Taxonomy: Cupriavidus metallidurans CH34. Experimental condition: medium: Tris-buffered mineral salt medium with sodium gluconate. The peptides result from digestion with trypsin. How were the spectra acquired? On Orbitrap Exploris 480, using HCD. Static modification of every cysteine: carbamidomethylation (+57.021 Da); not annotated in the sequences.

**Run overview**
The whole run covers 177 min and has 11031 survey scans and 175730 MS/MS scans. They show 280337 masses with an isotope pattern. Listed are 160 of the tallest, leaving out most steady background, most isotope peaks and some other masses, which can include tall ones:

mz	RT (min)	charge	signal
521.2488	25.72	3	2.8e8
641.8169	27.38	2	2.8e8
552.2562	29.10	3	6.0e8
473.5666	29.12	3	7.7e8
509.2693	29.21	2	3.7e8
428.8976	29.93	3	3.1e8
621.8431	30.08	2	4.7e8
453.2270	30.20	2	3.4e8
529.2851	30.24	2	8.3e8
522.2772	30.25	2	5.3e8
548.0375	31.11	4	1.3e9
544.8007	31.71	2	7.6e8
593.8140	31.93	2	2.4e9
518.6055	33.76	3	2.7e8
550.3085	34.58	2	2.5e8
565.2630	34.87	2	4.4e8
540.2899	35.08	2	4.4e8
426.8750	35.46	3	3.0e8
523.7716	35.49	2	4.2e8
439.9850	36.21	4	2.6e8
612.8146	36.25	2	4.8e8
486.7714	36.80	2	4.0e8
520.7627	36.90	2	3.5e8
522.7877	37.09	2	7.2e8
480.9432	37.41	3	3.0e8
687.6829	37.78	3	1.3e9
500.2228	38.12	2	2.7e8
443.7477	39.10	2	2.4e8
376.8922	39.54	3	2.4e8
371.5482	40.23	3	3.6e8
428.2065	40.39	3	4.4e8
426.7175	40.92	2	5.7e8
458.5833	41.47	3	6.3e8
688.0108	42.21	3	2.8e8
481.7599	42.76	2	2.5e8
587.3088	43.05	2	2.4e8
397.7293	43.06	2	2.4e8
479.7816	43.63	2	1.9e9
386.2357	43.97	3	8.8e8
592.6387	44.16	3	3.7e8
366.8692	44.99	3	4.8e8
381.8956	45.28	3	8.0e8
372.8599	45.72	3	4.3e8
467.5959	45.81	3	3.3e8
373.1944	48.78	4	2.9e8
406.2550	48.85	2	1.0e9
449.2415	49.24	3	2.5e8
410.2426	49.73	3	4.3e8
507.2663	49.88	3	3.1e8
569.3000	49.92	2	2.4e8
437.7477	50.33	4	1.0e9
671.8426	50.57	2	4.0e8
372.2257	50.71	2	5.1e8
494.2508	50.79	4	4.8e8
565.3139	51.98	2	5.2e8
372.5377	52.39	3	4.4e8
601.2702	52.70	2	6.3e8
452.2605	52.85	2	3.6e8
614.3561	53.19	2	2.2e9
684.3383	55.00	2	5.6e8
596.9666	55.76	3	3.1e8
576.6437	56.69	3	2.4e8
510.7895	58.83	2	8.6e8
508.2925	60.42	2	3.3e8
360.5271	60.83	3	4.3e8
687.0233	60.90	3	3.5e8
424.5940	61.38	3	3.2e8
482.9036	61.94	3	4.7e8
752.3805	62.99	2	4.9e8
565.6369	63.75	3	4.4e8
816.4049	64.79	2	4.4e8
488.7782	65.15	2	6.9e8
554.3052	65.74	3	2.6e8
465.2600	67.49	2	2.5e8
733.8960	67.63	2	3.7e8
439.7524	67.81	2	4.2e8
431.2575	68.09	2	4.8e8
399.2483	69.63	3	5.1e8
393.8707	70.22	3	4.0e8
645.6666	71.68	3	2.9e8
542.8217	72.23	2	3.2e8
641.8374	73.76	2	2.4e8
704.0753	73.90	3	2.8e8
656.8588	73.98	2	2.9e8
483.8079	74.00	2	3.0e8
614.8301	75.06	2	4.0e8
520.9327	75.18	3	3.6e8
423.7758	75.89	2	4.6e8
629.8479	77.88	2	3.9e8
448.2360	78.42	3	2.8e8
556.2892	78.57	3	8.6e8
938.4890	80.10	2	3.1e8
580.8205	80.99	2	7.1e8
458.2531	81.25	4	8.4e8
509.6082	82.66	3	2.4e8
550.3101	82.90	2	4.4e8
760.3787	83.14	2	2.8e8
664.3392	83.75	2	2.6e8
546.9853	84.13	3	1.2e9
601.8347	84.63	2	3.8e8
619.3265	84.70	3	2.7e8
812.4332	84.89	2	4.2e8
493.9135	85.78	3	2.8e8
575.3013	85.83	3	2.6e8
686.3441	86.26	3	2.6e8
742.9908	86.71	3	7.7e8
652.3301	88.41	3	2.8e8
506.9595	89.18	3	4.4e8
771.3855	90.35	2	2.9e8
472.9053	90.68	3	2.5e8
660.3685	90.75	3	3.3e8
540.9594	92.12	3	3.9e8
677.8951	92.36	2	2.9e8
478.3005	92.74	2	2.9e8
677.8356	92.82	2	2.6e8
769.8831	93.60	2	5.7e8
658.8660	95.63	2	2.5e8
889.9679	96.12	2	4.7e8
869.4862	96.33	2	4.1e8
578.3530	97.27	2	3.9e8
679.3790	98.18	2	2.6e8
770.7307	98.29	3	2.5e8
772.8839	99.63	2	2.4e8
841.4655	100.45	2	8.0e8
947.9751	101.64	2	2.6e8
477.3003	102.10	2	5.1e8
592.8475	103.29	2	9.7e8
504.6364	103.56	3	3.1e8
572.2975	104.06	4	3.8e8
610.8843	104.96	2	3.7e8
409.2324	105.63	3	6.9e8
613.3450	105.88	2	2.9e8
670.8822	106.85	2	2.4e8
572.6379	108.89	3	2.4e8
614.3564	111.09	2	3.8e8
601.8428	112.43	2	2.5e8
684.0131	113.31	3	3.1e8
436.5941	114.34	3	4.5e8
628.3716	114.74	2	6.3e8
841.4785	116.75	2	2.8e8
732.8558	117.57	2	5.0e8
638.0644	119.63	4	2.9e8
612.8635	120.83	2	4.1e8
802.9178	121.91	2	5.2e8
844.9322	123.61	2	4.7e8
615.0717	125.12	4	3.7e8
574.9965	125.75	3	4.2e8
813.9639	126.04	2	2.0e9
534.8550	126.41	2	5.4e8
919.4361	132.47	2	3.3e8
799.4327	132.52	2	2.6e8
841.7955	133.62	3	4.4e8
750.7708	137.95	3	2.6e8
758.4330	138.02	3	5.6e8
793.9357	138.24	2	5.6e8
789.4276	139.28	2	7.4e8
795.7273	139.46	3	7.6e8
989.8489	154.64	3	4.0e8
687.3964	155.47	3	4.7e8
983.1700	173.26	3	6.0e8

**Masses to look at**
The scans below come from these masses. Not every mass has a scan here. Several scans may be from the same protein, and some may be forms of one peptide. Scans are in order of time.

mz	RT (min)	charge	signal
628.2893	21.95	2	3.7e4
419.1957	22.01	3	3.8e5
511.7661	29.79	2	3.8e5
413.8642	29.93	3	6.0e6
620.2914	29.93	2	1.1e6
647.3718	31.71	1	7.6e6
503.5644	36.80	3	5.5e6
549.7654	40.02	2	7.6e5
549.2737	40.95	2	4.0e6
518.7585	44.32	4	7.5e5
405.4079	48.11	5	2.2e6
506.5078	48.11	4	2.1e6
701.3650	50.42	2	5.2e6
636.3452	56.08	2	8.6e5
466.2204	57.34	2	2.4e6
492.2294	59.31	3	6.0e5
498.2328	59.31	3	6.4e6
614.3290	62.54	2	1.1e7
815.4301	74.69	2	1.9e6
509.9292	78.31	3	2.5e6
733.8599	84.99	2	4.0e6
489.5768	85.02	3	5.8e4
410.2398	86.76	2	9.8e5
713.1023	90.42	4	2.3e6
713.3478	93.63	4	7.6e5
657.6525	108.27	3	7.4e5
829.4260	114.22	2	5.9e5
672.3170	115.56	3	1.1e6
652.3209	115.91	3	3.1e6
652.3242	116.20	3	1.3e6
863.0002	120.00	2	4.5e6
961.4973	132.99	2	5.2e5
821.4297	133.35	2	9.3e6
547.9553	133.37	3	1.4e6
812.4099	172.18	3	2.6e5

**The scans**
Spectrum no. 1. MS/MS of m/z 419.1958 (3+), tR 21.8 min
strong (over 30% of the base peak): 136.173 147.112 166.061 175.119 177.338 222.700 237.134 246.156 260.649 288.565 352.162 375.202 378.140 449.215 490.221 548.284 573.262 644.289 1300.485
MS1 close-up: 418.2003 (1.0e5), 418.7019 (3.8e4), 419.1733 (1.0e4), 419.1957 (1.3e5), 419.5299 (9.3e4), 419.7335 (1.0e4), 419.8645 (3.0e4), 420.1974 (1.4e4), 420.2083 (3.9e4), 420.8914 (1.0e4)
Suggested sequence: VHDPVAM(+15.99)DEAR
How sure: 99%
From: UDP-glucose 6-dehydrogenase (ugd, Q1LQG4)
Matched peaks:
175.119: y1
246.156: y2
375.202: y3
490.221: y4
237.134: b2
352.162: b3
449.215: b4
548.284: b5
573.262: y5-CH4SO

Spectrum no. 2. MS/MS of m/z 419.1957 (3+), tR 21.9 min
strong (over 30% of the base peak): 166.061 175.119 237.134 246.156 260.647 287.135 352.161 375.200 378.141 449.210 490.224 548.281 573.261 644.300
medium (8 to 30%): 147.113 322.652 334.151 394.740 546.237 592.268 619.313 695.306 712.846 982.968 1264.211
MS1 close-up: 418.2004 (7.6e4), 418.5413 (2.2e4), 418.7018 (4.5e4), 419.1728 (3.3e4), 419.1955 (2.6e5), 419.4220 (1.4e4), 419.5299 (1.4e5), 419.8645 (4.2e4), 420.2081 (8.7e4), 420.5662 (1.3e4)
Same precursor as scan 1 and at about the same time. Recurring here: that scan's b2, b3, b4, b5, y1, y2, y3 and y4.
Suggested sequence: VHDPVAM(+15.99)DEAR
How sure: 99%
From: UDP-glucose 6-dehydrogenase (ugd, Q1LQG4)
Matched peaks:
175.119: y1
246.156: y2
375.200: y3
490.224: y4
237.134: b2
352.161: b3
449.210: b4
548.281: b5
619.313: b6
573.261: y5-CH4SO
644.300: y6-CH4SO
334.151: b3-H2O

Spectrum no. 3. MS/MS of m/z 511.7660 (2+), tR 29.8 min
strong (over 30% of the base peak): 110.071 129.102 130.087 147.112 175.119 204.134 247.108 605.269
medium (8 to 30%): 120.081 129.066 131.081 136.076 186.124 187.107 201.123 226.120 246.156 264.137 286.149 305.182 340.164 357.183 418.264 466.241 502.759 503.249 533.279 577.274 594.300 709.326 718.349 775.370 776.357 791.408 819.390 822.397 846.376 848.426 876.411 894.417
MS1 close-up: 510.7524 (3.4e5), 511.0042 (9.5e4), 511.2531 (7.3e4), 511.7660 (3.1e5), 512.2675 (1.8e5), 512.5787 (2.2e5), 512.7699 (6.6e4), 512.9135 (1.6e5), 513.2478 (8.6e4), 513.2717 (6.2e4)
Suggested sequence: RFGEDLTGK
How sure: 75%
Could also be: other - 25%
From: UDP-glucose 6-dehydrogenase (ugd, Q1LQG4), if the peptide is right
Matched peaks:
147.112: y1
204.134: y2
305.182: y3
418.264: y4
605.269: b5
718.349: b6
819.390: b7
876.411: b8
129.102: y1-H2O
130.087: y1-NH3
186.124: y2-H2O
187.107: y2-NH3
201.123: y4-NH3^2
848.426: y8-H2O
577.274: a5
502.759: p-H2O^2
503.249: p-NH3^2
120.081: immonium F

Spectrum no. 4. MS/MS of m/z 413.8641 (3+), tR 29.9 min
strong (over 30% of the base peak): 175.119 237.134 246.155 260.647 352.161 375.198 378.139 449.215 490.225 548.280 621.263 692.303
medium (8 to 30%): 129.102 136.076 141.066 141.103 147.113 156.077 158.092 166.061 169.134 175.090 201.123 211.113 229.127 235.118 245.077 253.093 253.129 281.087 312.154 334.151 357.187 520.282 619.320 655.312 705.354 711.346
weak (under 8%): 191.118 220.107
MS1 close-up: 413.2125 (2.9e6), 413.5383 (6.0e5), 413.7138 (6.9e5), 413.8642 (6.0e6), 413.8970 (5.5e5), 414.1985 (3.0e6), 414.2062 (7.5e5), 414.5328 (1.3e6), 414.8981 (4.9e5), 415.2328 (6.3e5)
Against scan 2, the neutral mass is about 15.99 Da lighter. Shared peaks include that scan's b3, b4, b5, b6, y1, y2, y3 and y4.
Suggested sequence: VHDPVAMDEAR
How sure: 99%
From: UDP-glucose 6-dehydrogenase (ugd, Q1LQG4)
Matched peaks:
175.119: y1
246.155: y2
375.198: y3
490.225: y4
621.263: y5
692.303: y6
237.134: b2
352.161: b3
449.215: b4
548.280: b5
619.320: b6
158.092: y1-NH3
229.127: y2-NH3
357.187: y3-H2O
334.151: b3-H2O
245.077: DE internal
253.093: HD internal
312.154: DPV internal

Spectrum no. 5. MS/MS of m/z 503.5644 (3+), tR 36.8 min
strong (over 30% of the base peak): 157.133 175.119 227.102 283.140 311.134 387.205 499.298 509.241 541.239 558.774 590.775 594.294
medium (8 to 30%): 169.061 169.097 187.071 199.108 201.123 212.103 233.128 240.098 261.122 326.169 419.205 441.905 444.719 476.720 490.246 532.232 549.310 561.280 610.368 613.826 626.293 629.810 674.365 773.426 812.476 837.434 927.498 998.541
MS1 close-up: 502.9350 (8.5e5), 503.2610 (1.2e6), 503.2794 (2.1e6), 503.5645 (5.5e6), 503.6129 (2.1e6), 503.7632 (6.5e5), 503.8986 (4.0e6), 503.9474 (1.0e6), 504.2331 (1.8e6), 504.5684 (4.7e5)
Suggested sequence: EGAAVEDFM(+15.99)RPDR
How sure: 99%
From: UDP-glucose 6-dehydrogenase (ugd, Q1LQG4)
Matched peaks:
175.119: y1
419.205: y6^2
476.720: y7^2
541.239: y8^2
590.775: y9^2
626.293: y10^2
187.071: b2
387.205: y6-CH4SO^2
444.719: y7-CH4SO^2
509.241: y8-CH4SO^2
532.232: y8-H2O^2
558.774: y9-CH4SO^2
594.294: y10-CH4SO^2
169.061: b2-H2O
240.098: b3-H2O
311.134: b4-H2O
Further peaks fit a co-eluting peptide: APYLAPM(+15.99)AR, 2+, precursor 503.26. Ions: b2 169.097, y4 490.246, y5 561.280, y6 674.365, y7 837.434

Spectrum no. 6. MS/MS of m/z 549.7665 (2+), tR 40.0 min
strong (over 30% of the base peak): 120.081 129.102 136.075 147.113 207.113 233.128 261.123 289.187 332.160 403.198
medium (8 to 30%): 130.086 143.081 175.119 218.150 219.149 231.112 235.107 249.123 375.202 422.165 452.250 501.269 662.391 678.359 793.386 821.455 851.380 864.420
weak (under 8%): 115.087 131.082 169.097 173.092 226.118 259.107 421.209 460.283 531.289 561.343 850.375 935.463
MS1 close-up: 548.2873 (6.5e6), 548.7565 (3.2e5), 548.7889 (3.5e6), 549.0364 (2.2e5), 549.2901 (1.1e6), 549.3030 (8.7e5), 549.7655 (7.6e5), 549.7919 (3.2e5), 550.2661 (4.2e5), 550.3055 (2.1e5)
Suggested sequence: YAAN(+0.98)SMLATR
How sure: 95%
From: UDP-glucose 6-dehydrogenase (ugd, Q1LQG4)
Matched peaks:
175.119: y1
460.283: y4
678.359: y6
793.386: y7
864.420: y8
935.463: y9
235.107: b2
207.113: a2
403.198: SMLA internal
136.075: immonium Y

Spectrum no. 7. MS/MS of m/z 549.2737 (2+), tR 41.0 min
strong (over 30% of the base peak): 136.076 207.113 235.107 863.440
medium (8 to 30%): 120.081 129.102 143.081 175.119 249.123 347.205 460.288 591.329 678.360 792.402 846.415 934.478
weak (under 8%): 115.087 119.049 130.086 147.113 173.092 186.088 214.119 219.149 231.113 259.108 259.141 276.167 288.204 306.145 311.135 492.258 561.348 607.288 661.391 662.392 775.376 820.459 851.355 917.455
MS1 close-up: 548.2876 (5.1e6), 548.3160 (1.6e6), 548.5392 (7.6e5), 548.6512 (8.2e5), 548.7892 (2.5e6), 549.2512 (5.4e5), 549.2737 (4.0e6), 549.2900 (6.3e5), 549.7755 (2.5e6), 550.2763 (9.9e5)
Relative to scan 6, the neutral mass is about 0.99 Da lighter. Shared peaks include scan 6's b2, y1, y4 and y6. Shifted by that mass: that scan's y7 to 792.402, y8 to 863.440, y9 to 934.478.
Suggested sequence: YAANSMLATR
How sure: 99%
From: UDP-glucose 6-dehydrogenase (ugd, Q1LQG4)
Matched peaks:
175.119: y1
276.167: y2
347.205: y3
460.288: y4
591.329: y5
678.360: y6
792.402: y7
863.440: y8
934.478: y9
235.107: b2
306.145: b3
259.141: y2-NH3
775.376: y7-NH3
846.415: y8-NH3
917.455: y9-NH3
207.113: a2
115.087: AA-CO internal
143.081: AA internal
173.092: AT internal
186.088: AN internal
136.076: immonium Y

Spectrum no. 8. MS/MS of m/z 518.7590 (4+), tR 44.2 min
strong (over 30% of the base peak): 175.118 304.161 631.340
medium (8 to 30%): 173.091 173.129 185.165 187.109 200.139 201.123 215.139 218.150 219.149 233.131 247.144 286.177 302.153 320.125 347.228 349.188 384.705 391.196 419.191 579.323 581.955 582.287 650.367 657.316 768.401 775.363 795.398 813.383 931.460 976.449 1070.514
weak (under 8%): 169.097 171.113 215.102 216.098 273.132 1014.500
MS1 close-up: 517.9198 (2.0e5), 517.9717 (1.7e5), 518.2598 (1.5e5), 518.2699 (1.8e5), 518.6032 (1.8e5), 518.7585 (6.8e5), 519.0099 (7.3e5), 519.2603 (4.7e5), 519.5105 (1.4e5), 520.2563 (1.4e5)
Suggested sequence: AGSITRPGANSEYHLVDER
How sure: 90%
From: Zinc-type alcohol dehydrogenase-like protein (Rmet_4370, Q1LF41)
Matched peaks:
175.118: y1
304.161: y2
419.191: y3
631.340: y5
768.401: y6
384.705: y6^2
931.460: y7
581.955: y15^3
216.098: b3
813.383: y14-NH3^2
173.129: SI-CO internal
187.109: VD-CO internal
201.123: SI internal
215.102: VD internal
215.139: IT internal
582.287: y15^3+i

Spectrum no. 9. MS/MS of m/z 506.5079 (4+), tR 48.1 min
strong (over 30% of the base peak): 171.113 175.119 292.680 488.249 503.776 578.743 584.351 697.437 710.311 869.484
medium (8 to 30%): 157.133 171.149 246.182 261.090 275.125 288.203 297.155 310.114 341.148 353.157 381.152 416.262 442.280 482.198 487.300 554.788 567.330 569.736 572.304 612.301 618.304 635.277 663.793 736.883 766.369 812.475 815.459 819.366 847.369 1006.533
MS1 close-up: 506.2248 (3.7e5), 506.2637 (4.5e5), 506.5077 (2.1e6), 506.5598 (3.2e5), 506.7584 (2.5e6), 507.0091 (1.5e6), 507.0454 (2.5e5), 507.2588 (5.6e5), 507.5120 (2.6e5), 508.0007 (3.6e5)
Suggested sequence: GLGADHTIDHHGDIPAQLR
How sure: 99%
From: Zinc-type alcohol dehydrogenase-like protein (Rmet_4370, Q1LF41)
Matched peaks:
175.119: y1
288.203: y2
416.262: y3
487.300: y4
584.351: y5
292.680: y5^2
697.437: y6
869.484: y8
1006.533: y9
503.776: y9^2
572.304: y10^2
736.883: y13^2
618.304: y17^3
171.113: b2
663.793: b13^2
567.330: y5-NH3
275.125: HH internal
297.155: PAQ internal
310.114: HGD internal
381.152: GADH internal

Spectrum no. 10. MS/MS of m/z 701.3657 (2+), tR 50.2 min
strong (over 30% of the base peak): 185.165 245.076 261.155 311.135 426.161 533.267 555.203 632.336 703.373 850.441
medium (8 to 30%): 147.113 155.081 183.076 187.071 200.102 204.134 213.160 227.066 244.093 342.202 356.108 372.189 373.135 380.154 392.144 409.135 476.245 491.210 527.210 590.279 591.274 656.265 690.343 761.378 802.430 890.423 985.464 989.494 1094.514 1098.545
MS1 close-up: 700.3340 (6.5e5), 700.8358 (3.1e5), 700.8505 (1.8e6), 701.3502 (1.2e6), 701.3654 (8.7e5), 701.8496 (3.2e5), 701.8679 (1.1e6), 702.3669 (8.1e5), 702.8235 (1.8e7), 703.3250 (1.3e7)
Suggested sequence: VLEAVEAVNDSQK
How sure: 98%
From: UDP-glucose 6-dehydrogenase (ugd, Q1LQG4)
Matched peaks:
147.113: y1
591.274: y5
690.343: y6
761.378: y7
890.423: y8
989.494: y9
213.160: b2
342.202: b3
372.189: y7-H2O^2
185.165: a2

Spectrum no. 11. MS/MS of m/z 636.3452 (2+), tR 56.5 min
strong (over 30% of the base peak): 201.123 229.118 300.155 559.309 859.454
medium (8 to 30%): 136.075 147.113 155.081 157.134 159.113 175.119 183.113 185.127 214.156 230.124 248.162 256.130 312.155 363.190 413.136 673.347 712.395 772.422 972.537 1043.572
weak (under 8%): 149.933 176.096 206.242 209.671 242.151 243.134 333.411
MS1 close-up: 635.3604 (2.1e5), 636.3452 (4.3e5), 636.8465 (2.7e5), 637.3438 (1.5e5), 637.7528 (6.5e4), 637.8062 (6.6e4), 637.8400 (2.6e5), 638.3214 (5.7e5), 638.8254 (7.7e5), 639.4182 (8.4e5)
Suggested sequence: VEAISVNPVDTK
How sure: 99%
From: Zinc-type alcohol dehydrogenase-like protein (Rmet_4370, Q1LF41)
Matched peaks:
147.113: y1
248.162: y2
363.190: y3
559.309: y5
673.347: y6
772.422: y7
859.454: y8
972.537: y9
1043.572: y10
229.118: b2
300.155: b3
201.123: a2
157.134: AI-CO internal
185.127: AI internal
312.155: PVD internal

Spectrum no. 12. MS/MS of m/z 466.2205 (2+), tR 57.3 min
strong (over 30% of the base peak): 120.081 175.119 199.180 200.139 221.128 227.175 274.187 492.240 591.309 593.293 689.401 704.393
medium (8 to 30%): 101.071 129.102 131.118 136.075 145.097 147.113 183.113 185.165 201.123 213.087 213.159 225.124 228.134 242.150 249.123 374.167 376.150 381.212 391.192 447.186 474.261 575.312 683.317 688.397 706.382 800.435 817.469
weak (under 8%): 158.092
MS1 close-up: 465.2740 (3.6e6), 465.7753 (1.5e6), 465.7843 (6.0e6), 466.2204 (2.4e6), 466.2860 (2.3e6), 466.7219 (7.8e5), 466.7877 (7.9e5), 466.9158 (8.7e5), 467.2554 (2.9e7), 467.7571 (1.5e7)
Suggested sequence: TFYMDVR
How sure: 95%
From: UDP-glucose 6-dehydrogenase (ugd, Q1LQG4)
Matched peaks:
175.119: y1
274.187: y2
683.317: y5
249.123: b2
158.092: y1-NH3
221.128: a2
120.081: immonium F
136.075: immonium Y
Further peaks fit a co-eluting peptide: LLIVTTDR, 2+, precursor 465.78. Ions: b2 227.175, y3 391.192, y4 492.240, y5 591.309, y6 704.393

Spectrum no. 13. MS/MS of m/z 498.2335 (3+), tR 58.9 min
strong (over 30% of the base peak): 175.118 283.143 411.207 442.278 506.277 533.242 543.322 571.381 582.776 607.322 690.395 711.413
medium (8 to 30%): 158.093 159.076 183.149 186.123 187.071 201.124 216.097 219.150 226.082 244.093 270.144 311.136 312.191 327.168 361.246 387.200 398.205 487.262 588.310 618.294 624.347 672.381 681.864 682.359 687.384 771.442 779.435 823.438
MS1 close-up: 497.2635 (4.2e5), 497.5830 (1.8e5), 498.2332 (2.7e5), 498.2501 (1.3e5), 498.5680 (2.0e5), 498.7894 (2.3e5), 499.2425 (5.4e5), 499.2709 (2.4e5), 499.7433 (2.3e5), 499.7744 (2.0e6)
Against scan 5, this peptide measures about 15.99 Da lighter. Recurring here: scan 5's b2 and y1. Shifted by that mass, divided by the ion's charge: that scan's y6^2 to 411.207, y8^2 to 533.242, y9^2 to 582.776, y10^2 to 618.294.
Suggested sequence: EGAAVEDFMRPDR
How sure: 99%
From: UDP-glucose 6-dehydrogenase (ugd, Q1LQG4)
Matched peaks:
175.118: y1
387.200: y3
411.207: y6^2
533.242: y8^2
582.776: y9^2
618.294: y10^2
187.071: b2
158.093: y1-NH3
311.136: b4-H2O
159.076: a2

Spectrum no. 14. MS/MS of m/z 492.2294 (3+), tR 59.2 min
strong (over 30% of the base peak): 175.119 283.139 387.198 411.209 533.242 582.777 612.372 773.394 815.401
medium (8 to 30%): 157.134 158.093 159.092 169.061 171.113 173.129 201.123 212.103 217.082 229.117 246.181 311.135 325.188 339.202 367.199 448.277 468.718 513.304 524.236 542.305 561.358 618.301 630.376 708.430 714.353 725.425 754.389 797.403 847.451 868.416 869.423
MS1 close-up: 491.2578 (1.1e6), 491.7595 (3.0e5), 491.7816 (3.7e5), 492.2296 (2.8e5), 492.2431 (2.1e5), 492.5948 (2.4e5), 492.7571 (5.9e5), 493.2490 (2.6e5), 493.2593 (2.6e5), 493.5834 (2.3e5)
Against scan 13, this peptide measures about 18.01 Da lighter. Recurring here: scan 13's y1, y3, y6^2, y8^2, y9^2 and y10^2. Moved by the same mass: that scan's b2 to 169.061.
Suggested sequence: (-18.01)-EGAAVEDFMRPDR
How sure: 75%
Could also be: other - 25%
From: UDP-glucose 6-dehydrogenase (ugd, Q1LQG4), if the peptide is right
Matched peaks:
175.119: y1
387.198: y3
411.209: y6^2
468.718: y7^2
533.242: y8^2
582.777: y9^2
618.301: y10^2
169.061: b2
311.135: b4
158.093: y1-NH3
524.236: y8-H2O^2
212.103: a3
283.139: a4
171.113: AV internal
201.123: VE-CO internal
229.117: VE internal

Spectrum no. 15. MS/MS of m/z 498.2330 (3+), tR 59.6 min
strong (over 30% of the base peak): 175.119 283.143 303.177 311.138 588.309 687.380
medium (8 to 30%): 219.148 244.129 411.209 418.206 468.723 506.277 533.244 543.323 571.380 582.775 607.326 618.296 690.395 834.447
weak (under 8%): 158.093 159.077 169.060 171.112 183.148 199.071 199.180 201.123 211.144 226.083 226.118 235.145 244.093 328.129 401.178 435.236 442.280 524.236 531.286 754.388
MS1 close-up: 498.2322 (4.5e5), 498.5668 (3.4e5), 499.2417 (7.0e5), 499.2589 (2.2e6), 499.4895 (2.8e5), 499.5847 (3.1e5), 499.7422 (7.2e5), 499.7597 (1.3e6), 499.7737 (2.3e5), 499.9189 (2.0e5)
The same precursor as scan 13. Shared peaks include scan 13's y1, y6^2, y8^2, y9^2 and y10^2.
Suggested sequence: EGAAVEDFMRPDR
How sure: 99%
From: UDP-glucose 6-dehydrogenase (ugd, Q1LQG4)
Matched peaks:
175.119: y1
411.209: y6^2
468.723: y7^2
533.244: y8^2
582.775: y9^2
618.296: y10^2
158.093: y1-NH3
524.236: y8-H2O^2
169.060: b2-H2O
311.138: b4-H2O
159.077: a2

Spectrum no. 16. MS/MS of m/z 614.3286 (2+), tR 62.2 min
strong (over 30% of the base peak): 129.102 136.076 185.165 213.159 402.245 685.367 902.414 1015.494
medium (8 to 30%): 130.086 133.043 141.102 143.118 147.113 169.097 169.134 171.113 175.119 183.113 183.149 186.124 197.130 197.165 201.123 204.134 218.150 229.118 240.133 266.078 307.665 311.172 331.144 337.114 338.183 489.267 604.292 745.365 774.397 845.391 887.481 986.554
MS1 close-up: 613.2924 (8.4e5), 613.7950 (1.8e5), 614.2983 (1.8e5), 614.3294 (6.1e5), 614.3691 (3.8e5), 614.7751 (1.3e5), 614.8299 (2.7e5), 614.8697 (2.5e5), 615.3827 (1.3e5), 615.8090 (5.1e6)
Suggested sequence: IVLGCAPDVAGR
How sure: 99%
From: UDP-glucose 6-dehydrogenase (ugd, Q1LQG4)
Matched peaks:
175.119: y1
402.245: y4
307.665: y6^2
685.367: y7
845.391: y8
902.414: y9
1015.494: y10
213.159: b2
185.165: a2
141.102: AP-CO internal
143.118: LG-CO internal
169.097: AP internal
171.113: LG internal
331.144: LGC internal
133.043: immonium C(cam)

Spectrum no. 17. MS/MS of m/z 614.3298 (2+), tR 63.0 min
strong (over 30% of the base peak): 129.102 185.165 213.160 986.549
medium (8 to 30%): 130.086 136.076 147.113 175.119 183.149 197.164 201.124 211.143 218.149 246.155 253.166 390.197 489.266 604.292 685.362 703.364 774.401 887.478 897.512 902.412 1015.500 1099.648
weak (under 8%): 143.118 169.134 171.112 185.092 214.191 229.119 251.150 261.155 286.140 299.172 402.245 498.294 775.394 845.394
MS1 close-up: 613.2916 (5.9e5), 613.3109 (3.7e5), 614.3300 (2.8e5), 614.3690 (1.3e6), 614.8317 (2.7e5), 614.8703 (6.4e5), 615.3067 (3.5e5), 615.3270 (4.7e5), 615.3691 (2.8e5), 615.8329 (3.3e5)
The same precursor as scan 16. Recurring here: scan 16's b2, y1, y4, y7, y8, y9 and y10.
Suggested sequence: IVLGCAPDVAGR
How sure: 99%
From: UDP-glucose 6-dehydrogenase (ugd, Q1LQG4)
Matched peaks:
175.119: y1
402.245: y4
685.362: y7
845.394: y8
902.412: y9
1015.500: y10
213.160: b2
185.165: a2
286.140: DVA internal
Further peaks fit a co-eluting peptide: KIVLAVDVGDAK, 2+, precursor 614.37. Ions: y1 147.113, y2 218.149, y4 390.197, y5 489.266, y6 604.292, y7 703.364, y8 774.401, y9 887.478, y10 986.549

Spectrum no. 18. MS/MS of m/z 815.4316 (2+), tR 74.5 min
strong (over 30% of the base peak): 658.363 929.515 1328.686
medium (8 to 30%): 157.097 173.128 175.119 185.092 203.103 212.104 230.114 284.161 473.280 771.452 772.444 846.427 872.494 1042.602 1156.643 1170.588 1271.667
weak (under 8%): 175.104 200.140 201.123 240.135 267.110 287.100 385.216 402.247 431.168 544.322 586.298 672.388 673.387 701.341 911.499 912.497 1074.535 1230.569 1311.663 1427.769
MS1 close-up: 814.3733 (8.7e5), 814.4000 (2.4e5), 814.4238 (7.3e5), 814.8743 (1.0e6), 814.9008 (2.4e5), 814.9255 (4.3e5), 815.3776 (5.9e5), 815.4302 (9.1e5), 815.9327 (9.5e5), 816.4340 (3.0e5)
Suggested sequence: TTVGDNLGTINAANLR
How sure: 99%
From: Zinc-type alcohol dehydrogenase-like protein (Rmet_4370, Q1LF41)
Matched peaks:
175.119: y1
402.247: y3
473.280: y4
544.322: y5
658.363: y6
771.452: y7
872.494: y8
929.515: y9
1042.602: y10
1156.643: y11
1271.667: y12
1328.686: y13
1427.769: y14
203.103: b2
701.341: b7
385.216: y3-NH3
911.499: y9-H2O
912.497: y9-NH3
1311.663: y13-NH3
185.092: b2-H2O
284.161: b3-H2O
157.097: VG internal
173.128: TV-CO internal
201.123: TV internal
287.100: GDN internal

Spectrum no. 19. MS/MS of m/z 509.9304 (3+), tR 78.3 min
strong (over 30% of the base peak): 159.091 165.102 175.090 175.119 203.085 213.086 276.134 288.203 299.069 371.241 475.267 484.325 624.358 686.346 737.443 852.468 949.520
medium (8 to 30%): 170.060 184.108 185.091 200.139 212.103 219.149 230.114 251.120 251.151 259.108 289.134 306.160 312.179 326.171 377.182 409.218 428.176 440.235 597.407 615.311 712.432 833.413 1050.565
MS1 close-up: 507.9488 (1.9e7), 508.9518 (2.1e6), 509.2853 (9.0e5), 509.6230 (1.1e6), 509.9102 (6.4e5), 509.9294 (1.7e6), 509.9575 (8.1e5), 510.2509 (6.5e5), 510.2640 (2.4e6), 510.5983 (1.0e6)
Suggested sequence: AMFQTPDIIAQHR
How sure: 99%
From: Zinc-type alcohol dehydrogenase-like protein (Rmet_4370, Q1LF41)
Matched peaks:
175.119: y1
312.179: y2
440.235: y3
624.358: y5
737.443: y6
852.468: y7
949.520: y8
475.267: y8^2
1050.565: y9
203.085: b2
175.090: a2
185.091: PD-CO internal
212.103: QT-H2O internal
213.086: PD internal
230.114: QT internal
276.134: FQ internal
326.171: PDI internal
377.182: FQT internal

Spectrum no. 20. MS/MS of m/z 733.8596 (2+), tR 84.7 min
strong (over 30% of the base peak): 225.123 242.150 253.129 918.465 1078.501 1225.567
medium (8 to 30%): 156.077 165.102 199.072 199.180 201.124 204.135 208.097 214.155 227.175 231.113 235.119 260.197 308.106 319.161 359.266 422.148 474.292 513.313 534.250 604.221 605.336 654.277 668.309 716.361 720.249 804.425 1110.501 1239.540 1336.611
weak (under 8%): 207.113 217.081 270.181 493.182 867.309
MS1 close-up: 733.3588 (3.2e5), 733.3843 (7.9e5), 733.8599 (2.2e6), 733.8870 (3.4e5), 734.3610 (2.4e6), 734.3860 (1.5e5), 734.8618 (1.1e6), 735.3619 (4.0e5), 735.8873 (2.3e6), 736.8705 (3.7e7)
Suggested sequence: IQFCNAQMDVLK
How sure: 99%
From: UDP-glucose 6-dehydrogenase (ugd, Q1LQG4)
Matched peaks:
260.197: y2
359.266: y3
474.292: y4
605.336: y5
804.425: y7
918.465: y8
1078.501: y9
1225.567: y10
242.150: b2
716.361: y6-NH3
1336.611: y11-NH3
668.309: y11-H2O^2
225.123: b2-NH3
214.155: a2
308.106: FC internal
422.148: FCN internal

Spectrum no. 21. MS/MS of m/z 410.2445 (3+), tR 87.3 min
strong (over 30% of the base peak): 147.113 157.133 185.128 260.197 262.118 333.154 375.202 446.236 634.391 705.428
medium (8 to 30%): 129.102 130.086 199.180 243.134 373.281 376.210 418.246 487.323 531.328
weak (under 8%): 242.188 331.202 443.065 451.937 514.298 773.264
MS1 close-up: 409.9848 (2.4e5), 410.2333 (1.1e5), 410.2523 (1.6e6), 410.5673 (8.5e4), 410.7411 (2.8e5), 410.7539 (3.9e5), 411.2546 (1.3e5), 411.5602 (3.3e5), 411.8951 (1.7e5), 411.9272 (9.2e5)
Suggested sequence: no reliable match

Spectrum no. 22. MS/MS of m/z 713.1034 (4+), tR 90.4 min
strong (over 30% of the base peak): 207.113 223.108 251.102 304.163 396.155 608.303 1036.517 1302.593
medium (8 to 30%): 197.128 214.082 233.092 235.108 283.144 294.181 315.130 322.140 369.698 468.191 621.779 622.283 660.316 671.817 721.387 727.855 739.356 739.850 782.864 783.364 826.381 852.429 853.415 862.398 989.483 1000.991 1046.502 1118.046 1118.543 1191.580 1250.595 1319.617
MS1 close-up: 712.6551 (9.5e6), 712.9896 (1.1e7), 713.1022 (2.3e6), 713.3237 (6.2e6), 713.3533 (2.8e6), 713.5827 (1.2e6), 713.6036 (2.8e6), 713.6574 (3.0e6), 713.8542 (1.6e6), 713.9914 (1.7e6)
Suggested sequence: VGDPVFYAGSITRPGANSEYHLVDER
How sure: 60%
Could also be: other - 40%
From: Zinc-type alcohol dehydrogenase-like protein (Rmet_4370, Q1LF41), if the peptide is right
Matched peaks:
304.163: y2
1000.991: y18^2
1036.517: y19^2
1118.046: y20^2
1191.580: y21^2
1118.543: y20^2+i

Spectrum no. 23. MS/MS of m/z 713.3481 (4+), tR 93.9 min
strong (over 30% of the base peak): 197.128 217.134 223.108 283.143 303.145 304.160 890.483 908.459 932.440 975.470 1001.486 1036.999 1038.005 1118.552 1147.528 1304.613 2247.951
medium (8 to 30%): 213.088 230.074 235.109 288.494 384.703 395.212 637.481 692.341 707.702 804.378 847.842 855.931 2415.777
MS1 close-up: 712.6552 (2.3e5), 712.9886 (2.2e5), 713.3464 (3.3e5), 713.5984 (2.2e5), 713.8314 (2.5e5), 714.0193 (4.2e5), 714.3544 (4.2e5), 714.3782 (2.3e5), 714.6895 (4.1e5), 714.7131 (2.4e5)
Suggested sequence: VGDPVFYAGSITRPGAN(+0.98)SEYHLVDER
How sure: 50%
Could also be: other - 50%
From: Zinc-type alcohol dehydrogenase-like protein (Rmet_4370, Q1LF41), if the peptide is right
Matched peaks:
304.160: y2
384.703: y6^2
1147.528: y9
1001.486: y18^2
1036.999: y19^2

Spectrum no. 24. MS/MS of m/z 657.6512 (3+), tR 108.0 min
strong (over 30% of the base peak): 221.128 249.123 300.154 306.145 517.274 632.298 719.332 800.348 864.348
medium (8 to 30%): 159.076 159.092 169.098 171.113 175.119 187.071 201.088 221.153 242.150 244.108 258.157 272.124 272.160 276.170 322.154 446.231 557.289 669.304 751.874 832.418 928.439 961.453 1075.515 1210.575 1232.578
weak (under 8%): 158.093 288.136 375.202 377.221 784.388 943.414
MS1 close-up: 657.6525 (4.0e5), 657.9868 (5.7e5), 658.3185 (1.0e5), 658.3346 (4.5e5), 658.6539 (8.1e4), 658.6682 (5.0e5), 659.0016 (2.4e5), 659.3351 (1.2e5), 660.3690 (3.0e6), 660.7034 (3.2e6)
Suggested sequence: TFGVWGLAFKPNTDDM(+15.99)R
How sure: 90%
From: UDP-glucose 6-dehydrogenase (ugd, Q1LQG4)
Matched peaks:
175.119: y1
322.154: y2
864.348: y7
249.123: b2
306.145: b3
158.093: y1-NH3
258.157: y2-CH4SO
800.348: y7-CH4SO
1075.515: y9-CH4SO
288.136: b3-H2O
221.128: a2
242.150: GLA internal
159.092: immonium W

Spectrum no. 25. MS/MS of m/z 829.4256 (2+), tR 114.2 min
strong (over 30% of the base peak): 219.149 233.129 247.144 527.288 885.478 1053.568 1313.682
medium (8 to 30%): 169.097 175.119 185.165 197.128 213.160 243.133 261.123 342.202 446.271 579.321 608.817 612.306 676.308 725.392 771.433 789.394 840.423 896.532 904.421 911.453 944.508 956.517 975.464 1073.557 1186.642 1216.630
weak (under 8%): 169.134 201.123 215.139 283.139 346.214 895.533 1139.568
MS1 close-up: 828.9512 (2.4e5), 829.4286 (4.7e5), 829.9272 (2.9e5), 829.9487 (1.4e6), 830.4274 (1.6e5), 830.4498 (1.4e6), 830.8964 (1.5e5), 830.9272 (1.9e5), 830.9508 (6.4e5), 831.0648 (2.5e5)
Suggested sequence: VLELDLADIPDAM(+15.99)AR
How sure: 90%
From: UDP-glucose 6-dehydrogenase (ugd, Q1LQG4)
Matched peaks:
175.119: y1
676.308: y6
789.394: y7
904.421: y8
975.464: y9
213.160: b2
342.202: b3
725.392: y7-CH4SO
840.423: y8-CH4SO
1139.568: y11-CH4SO
185.165: a2
Further peaks fit a co-eluting peptide: FVVPYPAGGPLDTVAR, 2+, precursor 829.95. Ions: b2 247.144, b3 346.214, y4 446.271, y7 771.433, y9 885.478, y10 956.517, y11 1053.568, y12 1216.630, y13 1313.682

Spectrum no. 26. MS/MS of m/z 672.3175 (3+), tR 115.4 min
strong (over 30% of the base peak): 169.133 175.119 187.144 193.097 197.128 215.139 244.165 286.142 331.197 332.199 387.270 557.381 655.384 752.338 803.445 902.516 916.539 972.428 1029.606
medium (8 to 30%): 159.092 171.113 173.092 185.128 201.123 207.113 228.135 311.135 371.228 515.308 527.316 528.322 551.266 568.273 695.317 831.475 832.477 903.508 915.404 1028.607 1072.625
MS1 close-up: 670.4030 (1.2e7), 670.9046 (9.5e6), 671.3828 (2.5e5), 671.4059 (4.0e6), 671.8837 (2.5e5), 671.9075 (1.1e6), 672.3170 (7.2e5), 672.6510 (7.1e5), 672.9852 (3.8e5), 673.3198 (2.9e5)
Suggested sequence: IGYSFLYAGAGYGGSCFPK
How sure: 90%
From: UDP-glucose 6-dehydrogenase (ugd, Q1LQG4)
Matched peaks:
244.165: y2
551.266: y4
695.317: y6
752.338: y7
915.404: y8
972.428: y9
171.113: b2
568.273: b5
311.135: y5-NH3^2

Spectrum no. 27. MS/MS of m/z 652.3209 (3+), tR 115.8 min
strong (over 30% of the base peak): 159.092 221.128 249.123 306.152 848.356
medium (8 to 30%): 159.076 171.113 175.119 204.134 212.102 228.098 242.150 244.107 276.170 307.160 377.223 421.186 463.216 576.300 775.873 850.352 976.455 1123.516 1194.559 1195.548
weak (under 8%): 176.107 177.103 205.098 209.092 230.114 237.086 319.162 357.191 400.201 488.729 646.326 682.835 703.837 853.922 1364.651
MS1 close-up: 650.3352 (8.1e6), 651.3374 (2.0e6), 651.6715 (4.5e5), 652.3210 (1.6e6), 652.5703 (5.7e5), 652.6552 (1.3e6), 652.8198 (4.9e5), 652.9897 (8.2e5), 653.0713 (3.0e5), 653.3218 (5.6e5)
Relative to scan 24, this peptide measures about 15.99 Da lighter. Recurring here: that scan's b2 and y1. Shifted by that mass: that scan's y7 to 848.356.
Suggested sequence: TFGVWGLAFKPNTDDMR
How sure: 99%
From: UDP-glucose 6-dehydrogenase (ugd, Q1LQG4)
Matched peaks:
175.119: y1
421.186: y3
848.356: y7
976.455: y8
488.729: y8^2
1123.516: y9
1194.559: y10
1364.651: y12
682.835: y12^2
775.873: y13^2
853.922: y15^2
249.123: b2
221.128: a2
171.113: GL internal
177.103: FG-CO internal
205.098: FG internal
212.102: PN internal
242.150: GLA internal
244.107: WG internal
276.170: FK internal
357.191: WGL internal
400.201: GVWG internal
159.092: immonium W

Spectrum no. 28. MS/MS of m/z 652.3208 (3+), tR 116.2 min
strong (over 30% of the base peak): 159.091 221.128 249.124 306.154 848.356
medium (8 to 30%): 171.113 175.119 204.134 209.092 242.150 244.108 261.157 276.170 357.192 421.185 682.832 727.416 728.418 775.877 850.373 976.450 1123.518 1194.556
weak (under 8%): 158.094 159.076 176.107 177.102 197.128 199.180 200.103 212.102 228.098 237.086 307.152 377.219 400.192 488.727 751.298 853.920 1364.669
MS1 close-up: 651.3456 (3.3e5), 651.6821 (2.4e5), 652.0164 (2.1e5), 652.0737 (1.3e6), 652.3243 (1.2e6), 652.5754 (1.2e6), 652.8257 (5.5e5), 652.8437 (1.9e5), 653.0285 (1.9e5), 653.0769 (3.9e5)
The same precursor as scan 27 and at about the same time. Shared peaks include scan 27's y8, y8^2, y9, y10, y12, y12^2, y13^2 and y15^2.
Suggested sequence: TFGVWGLAFKPNTDDMR
How sure: 99%
From: UDP-glucose 6-dehydrogenase (ugd, Q1LQG4)
Matched peaks:
175.119: y1
306.154: y2
421.185: y3
751.298: y6
848.356: y7
976.450: y8
488.727: y8^2
1123.518: y9
1194.556: y10
1364.669: y12
682.832: y12^2
775.877: y13^2
853.920: y15^2
249.124: b2
158.094: y1-NH3
221.128: a2
171.113: GL internal
212.102: PN internal
242.150: GLA internal
244.108: WG internal
276.170: FK internal
357.192: WGL internal
159.091: immonium W

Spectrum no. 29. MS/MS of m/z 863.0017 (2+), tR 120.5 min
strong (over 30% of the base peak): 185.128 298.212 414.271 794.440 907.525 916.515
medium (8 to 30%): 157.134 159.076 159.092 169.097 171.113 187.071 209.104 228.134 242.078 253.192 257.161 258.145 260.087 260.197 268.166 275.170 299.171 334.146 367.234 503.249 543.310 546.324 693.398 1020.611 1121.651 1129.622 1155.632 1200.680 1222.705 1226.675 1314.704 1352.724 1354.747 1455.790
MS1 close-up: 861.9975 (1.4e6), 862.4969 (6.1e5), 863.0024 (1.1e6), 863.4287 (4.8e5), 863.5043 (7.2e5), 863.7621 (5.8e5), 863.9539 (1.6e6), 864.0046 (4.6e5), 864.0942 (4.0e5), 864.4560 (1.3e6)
Suggested sequence: IALLNAGGVPIYEPGLK
How sure: 99%
From: UDP-glucose 6-dehydrogenase (ugd, Q1LQG4)
Matched peaks:
260.197: y2
414.271: y4
543.310: y5
916.515: y8
1129.622: y11
1314.704: y13
185.128: b2
298.212: b3
693.398: b8-NH3
157.134: a2
171.113: GL internal
228.134: LN internal
268.166: PGL internal
299.171: LNA internal
367.234: GVPI internal
503.249: PIYE internal

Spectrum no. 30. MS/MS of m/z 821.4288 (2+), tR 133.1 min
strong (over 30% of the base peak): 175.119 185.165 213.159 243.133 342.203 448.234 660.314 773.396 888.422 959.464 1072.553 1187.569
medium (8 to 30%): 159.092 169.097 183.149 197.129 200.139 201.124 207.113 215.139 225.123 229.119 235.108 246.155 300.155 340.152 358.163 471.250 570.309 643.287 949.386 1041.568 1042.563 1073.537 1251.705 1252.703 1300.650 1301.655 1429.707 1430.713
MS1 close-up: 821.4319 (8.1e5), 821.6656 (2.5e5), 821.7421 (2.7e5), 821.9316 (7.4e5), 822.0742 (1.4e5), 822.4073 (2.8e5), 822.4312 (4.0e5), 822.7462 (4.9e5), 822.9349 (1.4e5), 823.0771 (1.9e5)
Relative to scan 25, this peptide measures about 15.99 Da lighter. Shared peaks include scan 25's b2, b3 and y1. Shifted by that mass: scan 25's y6 to 660.314, y7 to 773.396, y8 to 888.422, y9 to 959.464.
Suggested sequence: VLELDLADIPDAMAR
How sure: 99%
From: UDP-glucose 6-dehydrogenase (ugd, Q1LQG4)
Matched peaks:
175.119: y1
246.155: y2
448.234: y4
660.314: y6
773.396: y7
888.422: y8
959.464: y9
1072.553: y10
1187.569: y11
1300.650: y12
1429.707: y13
213.159: b2
342.203: b3
570.309: b5
643.287: y6-NH3
185.165: a2
201.124: LD-CO internal
215.139: LE-CO internal
225.123: LE-H2O internal
229.119: LD internal
243.133: LE internal
300.155: DLA internal
340.152: ELD-H2O internal
358.163: ELD internal
1301.655: y12+i
1430.713: y13+i

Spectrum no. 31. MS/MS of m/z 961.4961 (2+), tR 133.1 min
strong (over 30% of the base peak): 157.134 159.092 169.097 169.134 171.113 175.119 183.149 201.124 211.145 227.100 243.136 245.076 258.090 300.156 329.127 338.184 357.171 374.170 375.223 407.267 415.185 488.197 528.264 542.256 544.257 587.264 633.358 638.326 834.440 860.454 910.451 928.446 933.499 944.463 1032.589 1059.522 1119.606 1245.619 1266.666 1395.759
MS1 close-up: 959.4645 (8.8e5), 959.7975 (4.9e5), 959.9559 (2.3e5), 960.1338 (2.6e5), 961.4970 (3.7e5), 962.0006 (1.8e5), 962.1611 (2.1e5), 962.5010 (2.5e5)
Suggested sequence: GLEDLQFSVVSNPEFLK
How sure: 99%
From: UDP-glucose 6-dehydrogenase (ugd, Q1LQG4)
Matched peaks:
407.267: y3
633.358: y5
834.440: y7
933.499: y8
1032.589: y9
1119.606: y10
1266.666: y11
171.113: b2
300.156: b3
415.185: b4
528.264: b5
638.326: b6-H2O
374.170: PEF internal

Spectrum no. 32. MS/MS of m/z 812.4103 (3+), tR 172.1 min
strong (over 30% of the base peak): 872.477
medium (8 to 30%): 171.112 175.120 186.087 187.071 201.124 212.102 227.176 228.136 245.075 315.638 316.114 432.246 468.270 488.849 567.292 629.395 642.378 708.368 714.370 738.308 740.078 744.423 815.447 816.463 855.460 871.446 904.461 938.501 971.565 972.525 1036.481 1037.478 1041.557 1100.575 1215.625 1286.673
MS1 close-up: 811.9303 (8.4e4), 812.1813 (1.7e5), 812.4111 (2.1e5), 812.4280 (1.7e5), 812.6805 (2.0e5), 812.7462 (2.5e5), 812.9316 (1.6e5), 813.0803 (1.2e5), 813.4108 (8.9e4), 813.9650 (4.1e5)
Suggested sequence: ISFM(+15.99)NELANLADEVGADIELVR
How sure: 99%
From: UDP-glucose 6-dehydrogenase (ugd, Q1LQG4)
Matched peaks:
175.120: y1
629.395: y5
744.423: y6
815.447: y7
872.477: y8
971.565: y9
1100.575: y10
1215.625: y11
1286.673: y12
201.124: b2
738.308: b6
1036.481: b9
855.460: y8-NH3
186.087: AN internal
187.071: AD internal
228.136: NL internal
245.075: DE internal
316.114: ADE internal
1037.478: b9+i

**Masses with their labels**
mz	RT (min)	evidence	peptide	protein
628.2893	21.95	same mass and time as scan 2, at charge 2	VHDPVAM(+15.99)DEAR	ugd
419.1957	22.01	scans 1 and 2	VHDPVAM(+15.99)DEAR	ugd
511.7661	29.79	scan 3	RFGEDLTGK (uncertain)	ugd, if the peptide is right
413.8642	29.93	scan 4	VHDPVAMDEAR	ugd
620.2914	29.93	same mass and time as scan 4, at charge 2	VHDPVAMDEAR	ugd
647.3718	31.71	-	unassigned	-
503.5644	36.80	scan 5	EGAAVEDFM(+15.99)RPDR	ugd
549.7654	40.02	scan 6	YAAN(+0.98)SMLATR	ugd
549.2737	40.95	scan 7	YAANSMLATR	ugd
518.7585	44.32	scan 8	AGSITRPGANSEYHLVDER	Zinc-type alcohol dehydrogenase-like protein (Q1LF41)
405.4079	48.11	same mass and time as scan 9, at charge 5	GLGADHTIDHHGDIPAQLR	Zinc-type alcohol dehydrogenase-like protein (Q1LF41)
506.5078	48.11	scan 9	GLGADHTIDHHGDIPAQLR	Zinc-type alcohol dehydrogenase-like protein (Q1LF41)
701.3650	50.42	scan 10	VLEAVEAVNDSQK	ugd
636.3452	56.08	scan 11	VEAISVNPVDTK	Zinc-type alcohol dehydrogenase-like protein (Q1LF41)
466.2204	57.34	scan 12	TFYMDVR	ugd
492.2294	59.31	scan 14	(-18.01)-EGAAVEDFMRPDR (uncertain)	ugd, if the peptide is right
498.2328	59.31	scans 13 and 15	EGAAVEDFMRPDR	ugd
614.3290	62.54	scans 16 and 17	IVLGCAPDVAGR	ugd
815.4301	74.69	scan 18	TTVGDNLGTINAANLR	Zinc-type alcohol dehydrogenase-like protein (Q1LF41)
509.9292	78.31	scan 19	AMFQTPDIIAQHR	Zinc-type alcohol dehydrogenase-like protein (Q1LF41)
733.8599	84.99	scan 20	IQFCNAQMDVLK	ugd
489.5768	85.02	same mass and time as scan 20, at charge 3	IQFCNAQMDVLK	ugd
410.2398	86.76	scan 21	unassigned	-
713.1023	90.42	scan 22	VGDPVFYAGSITRPGANSEYHLVDER (uncertain)	Zinc-type alcohol dehydrogenase-like protein (Q1LF41), if the peptide is right
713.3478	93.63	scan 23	VGDPVFYAGSITRPGAN(+0.98)SEYHLVDER (uncertain)	Zinc-type alcohol dehydrogenase-like protein (Q1LF41), if the peptide is right
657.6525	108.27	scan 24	TFGVWGLAFKPNTDDM(+15.99)R	ugd
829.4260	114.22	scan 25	VLELDLADIPDAM(+15.99)AR	ugd
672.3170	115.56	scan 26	IGYSFLYAGAGYGGSCFPK	ugd
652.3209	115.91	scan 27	TFGVWGLAFKPNTDDMR	ugd
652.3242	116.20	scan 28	TFGVWGLAFKPNTDDMR	ugd
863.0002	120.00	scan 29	IALLNAGGVPIYEPGLK	ugd
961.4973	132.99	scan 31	GLEDLQFSVVSNPEFLK	ugd
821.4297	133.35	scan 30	VLELDLADIPDAMAR	ugd
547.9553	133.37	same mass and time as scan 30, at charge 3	VLELDLADIPDAMAR	ugd
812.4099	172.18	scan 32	ISFM(+15.99)NELANLADEVGADIELVR	ugd

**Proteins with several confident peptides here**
- Scans 1, 2, 4, 5, 6, 7, 10, 12, 13, 15, 16, 17, 20, 24, 25, 26, 27, 28, 29, 30, 31 and 32: 13 peptides of UDP-glucose 6-dehydrogenase (ugd, Q1LQG4). These scans cover residues 36-52, 142-183, 203-209, 216-247, 256-274, 292-304, 323-339, 359-369 and 371-397 of its 457 residues. Scans 3 and 14 may belong here too.
- Scans 8, 9, 11, 18 and 19: 5 peptides of Zinc-type alcohol dehydrogenase-like protein (Rmet_4370, Q1LF41). These scans cover residues 37-48, 90-108, 193-211, 275-287 and 303-318 of its 338 residues. Scans 22 and 23 may belong here too.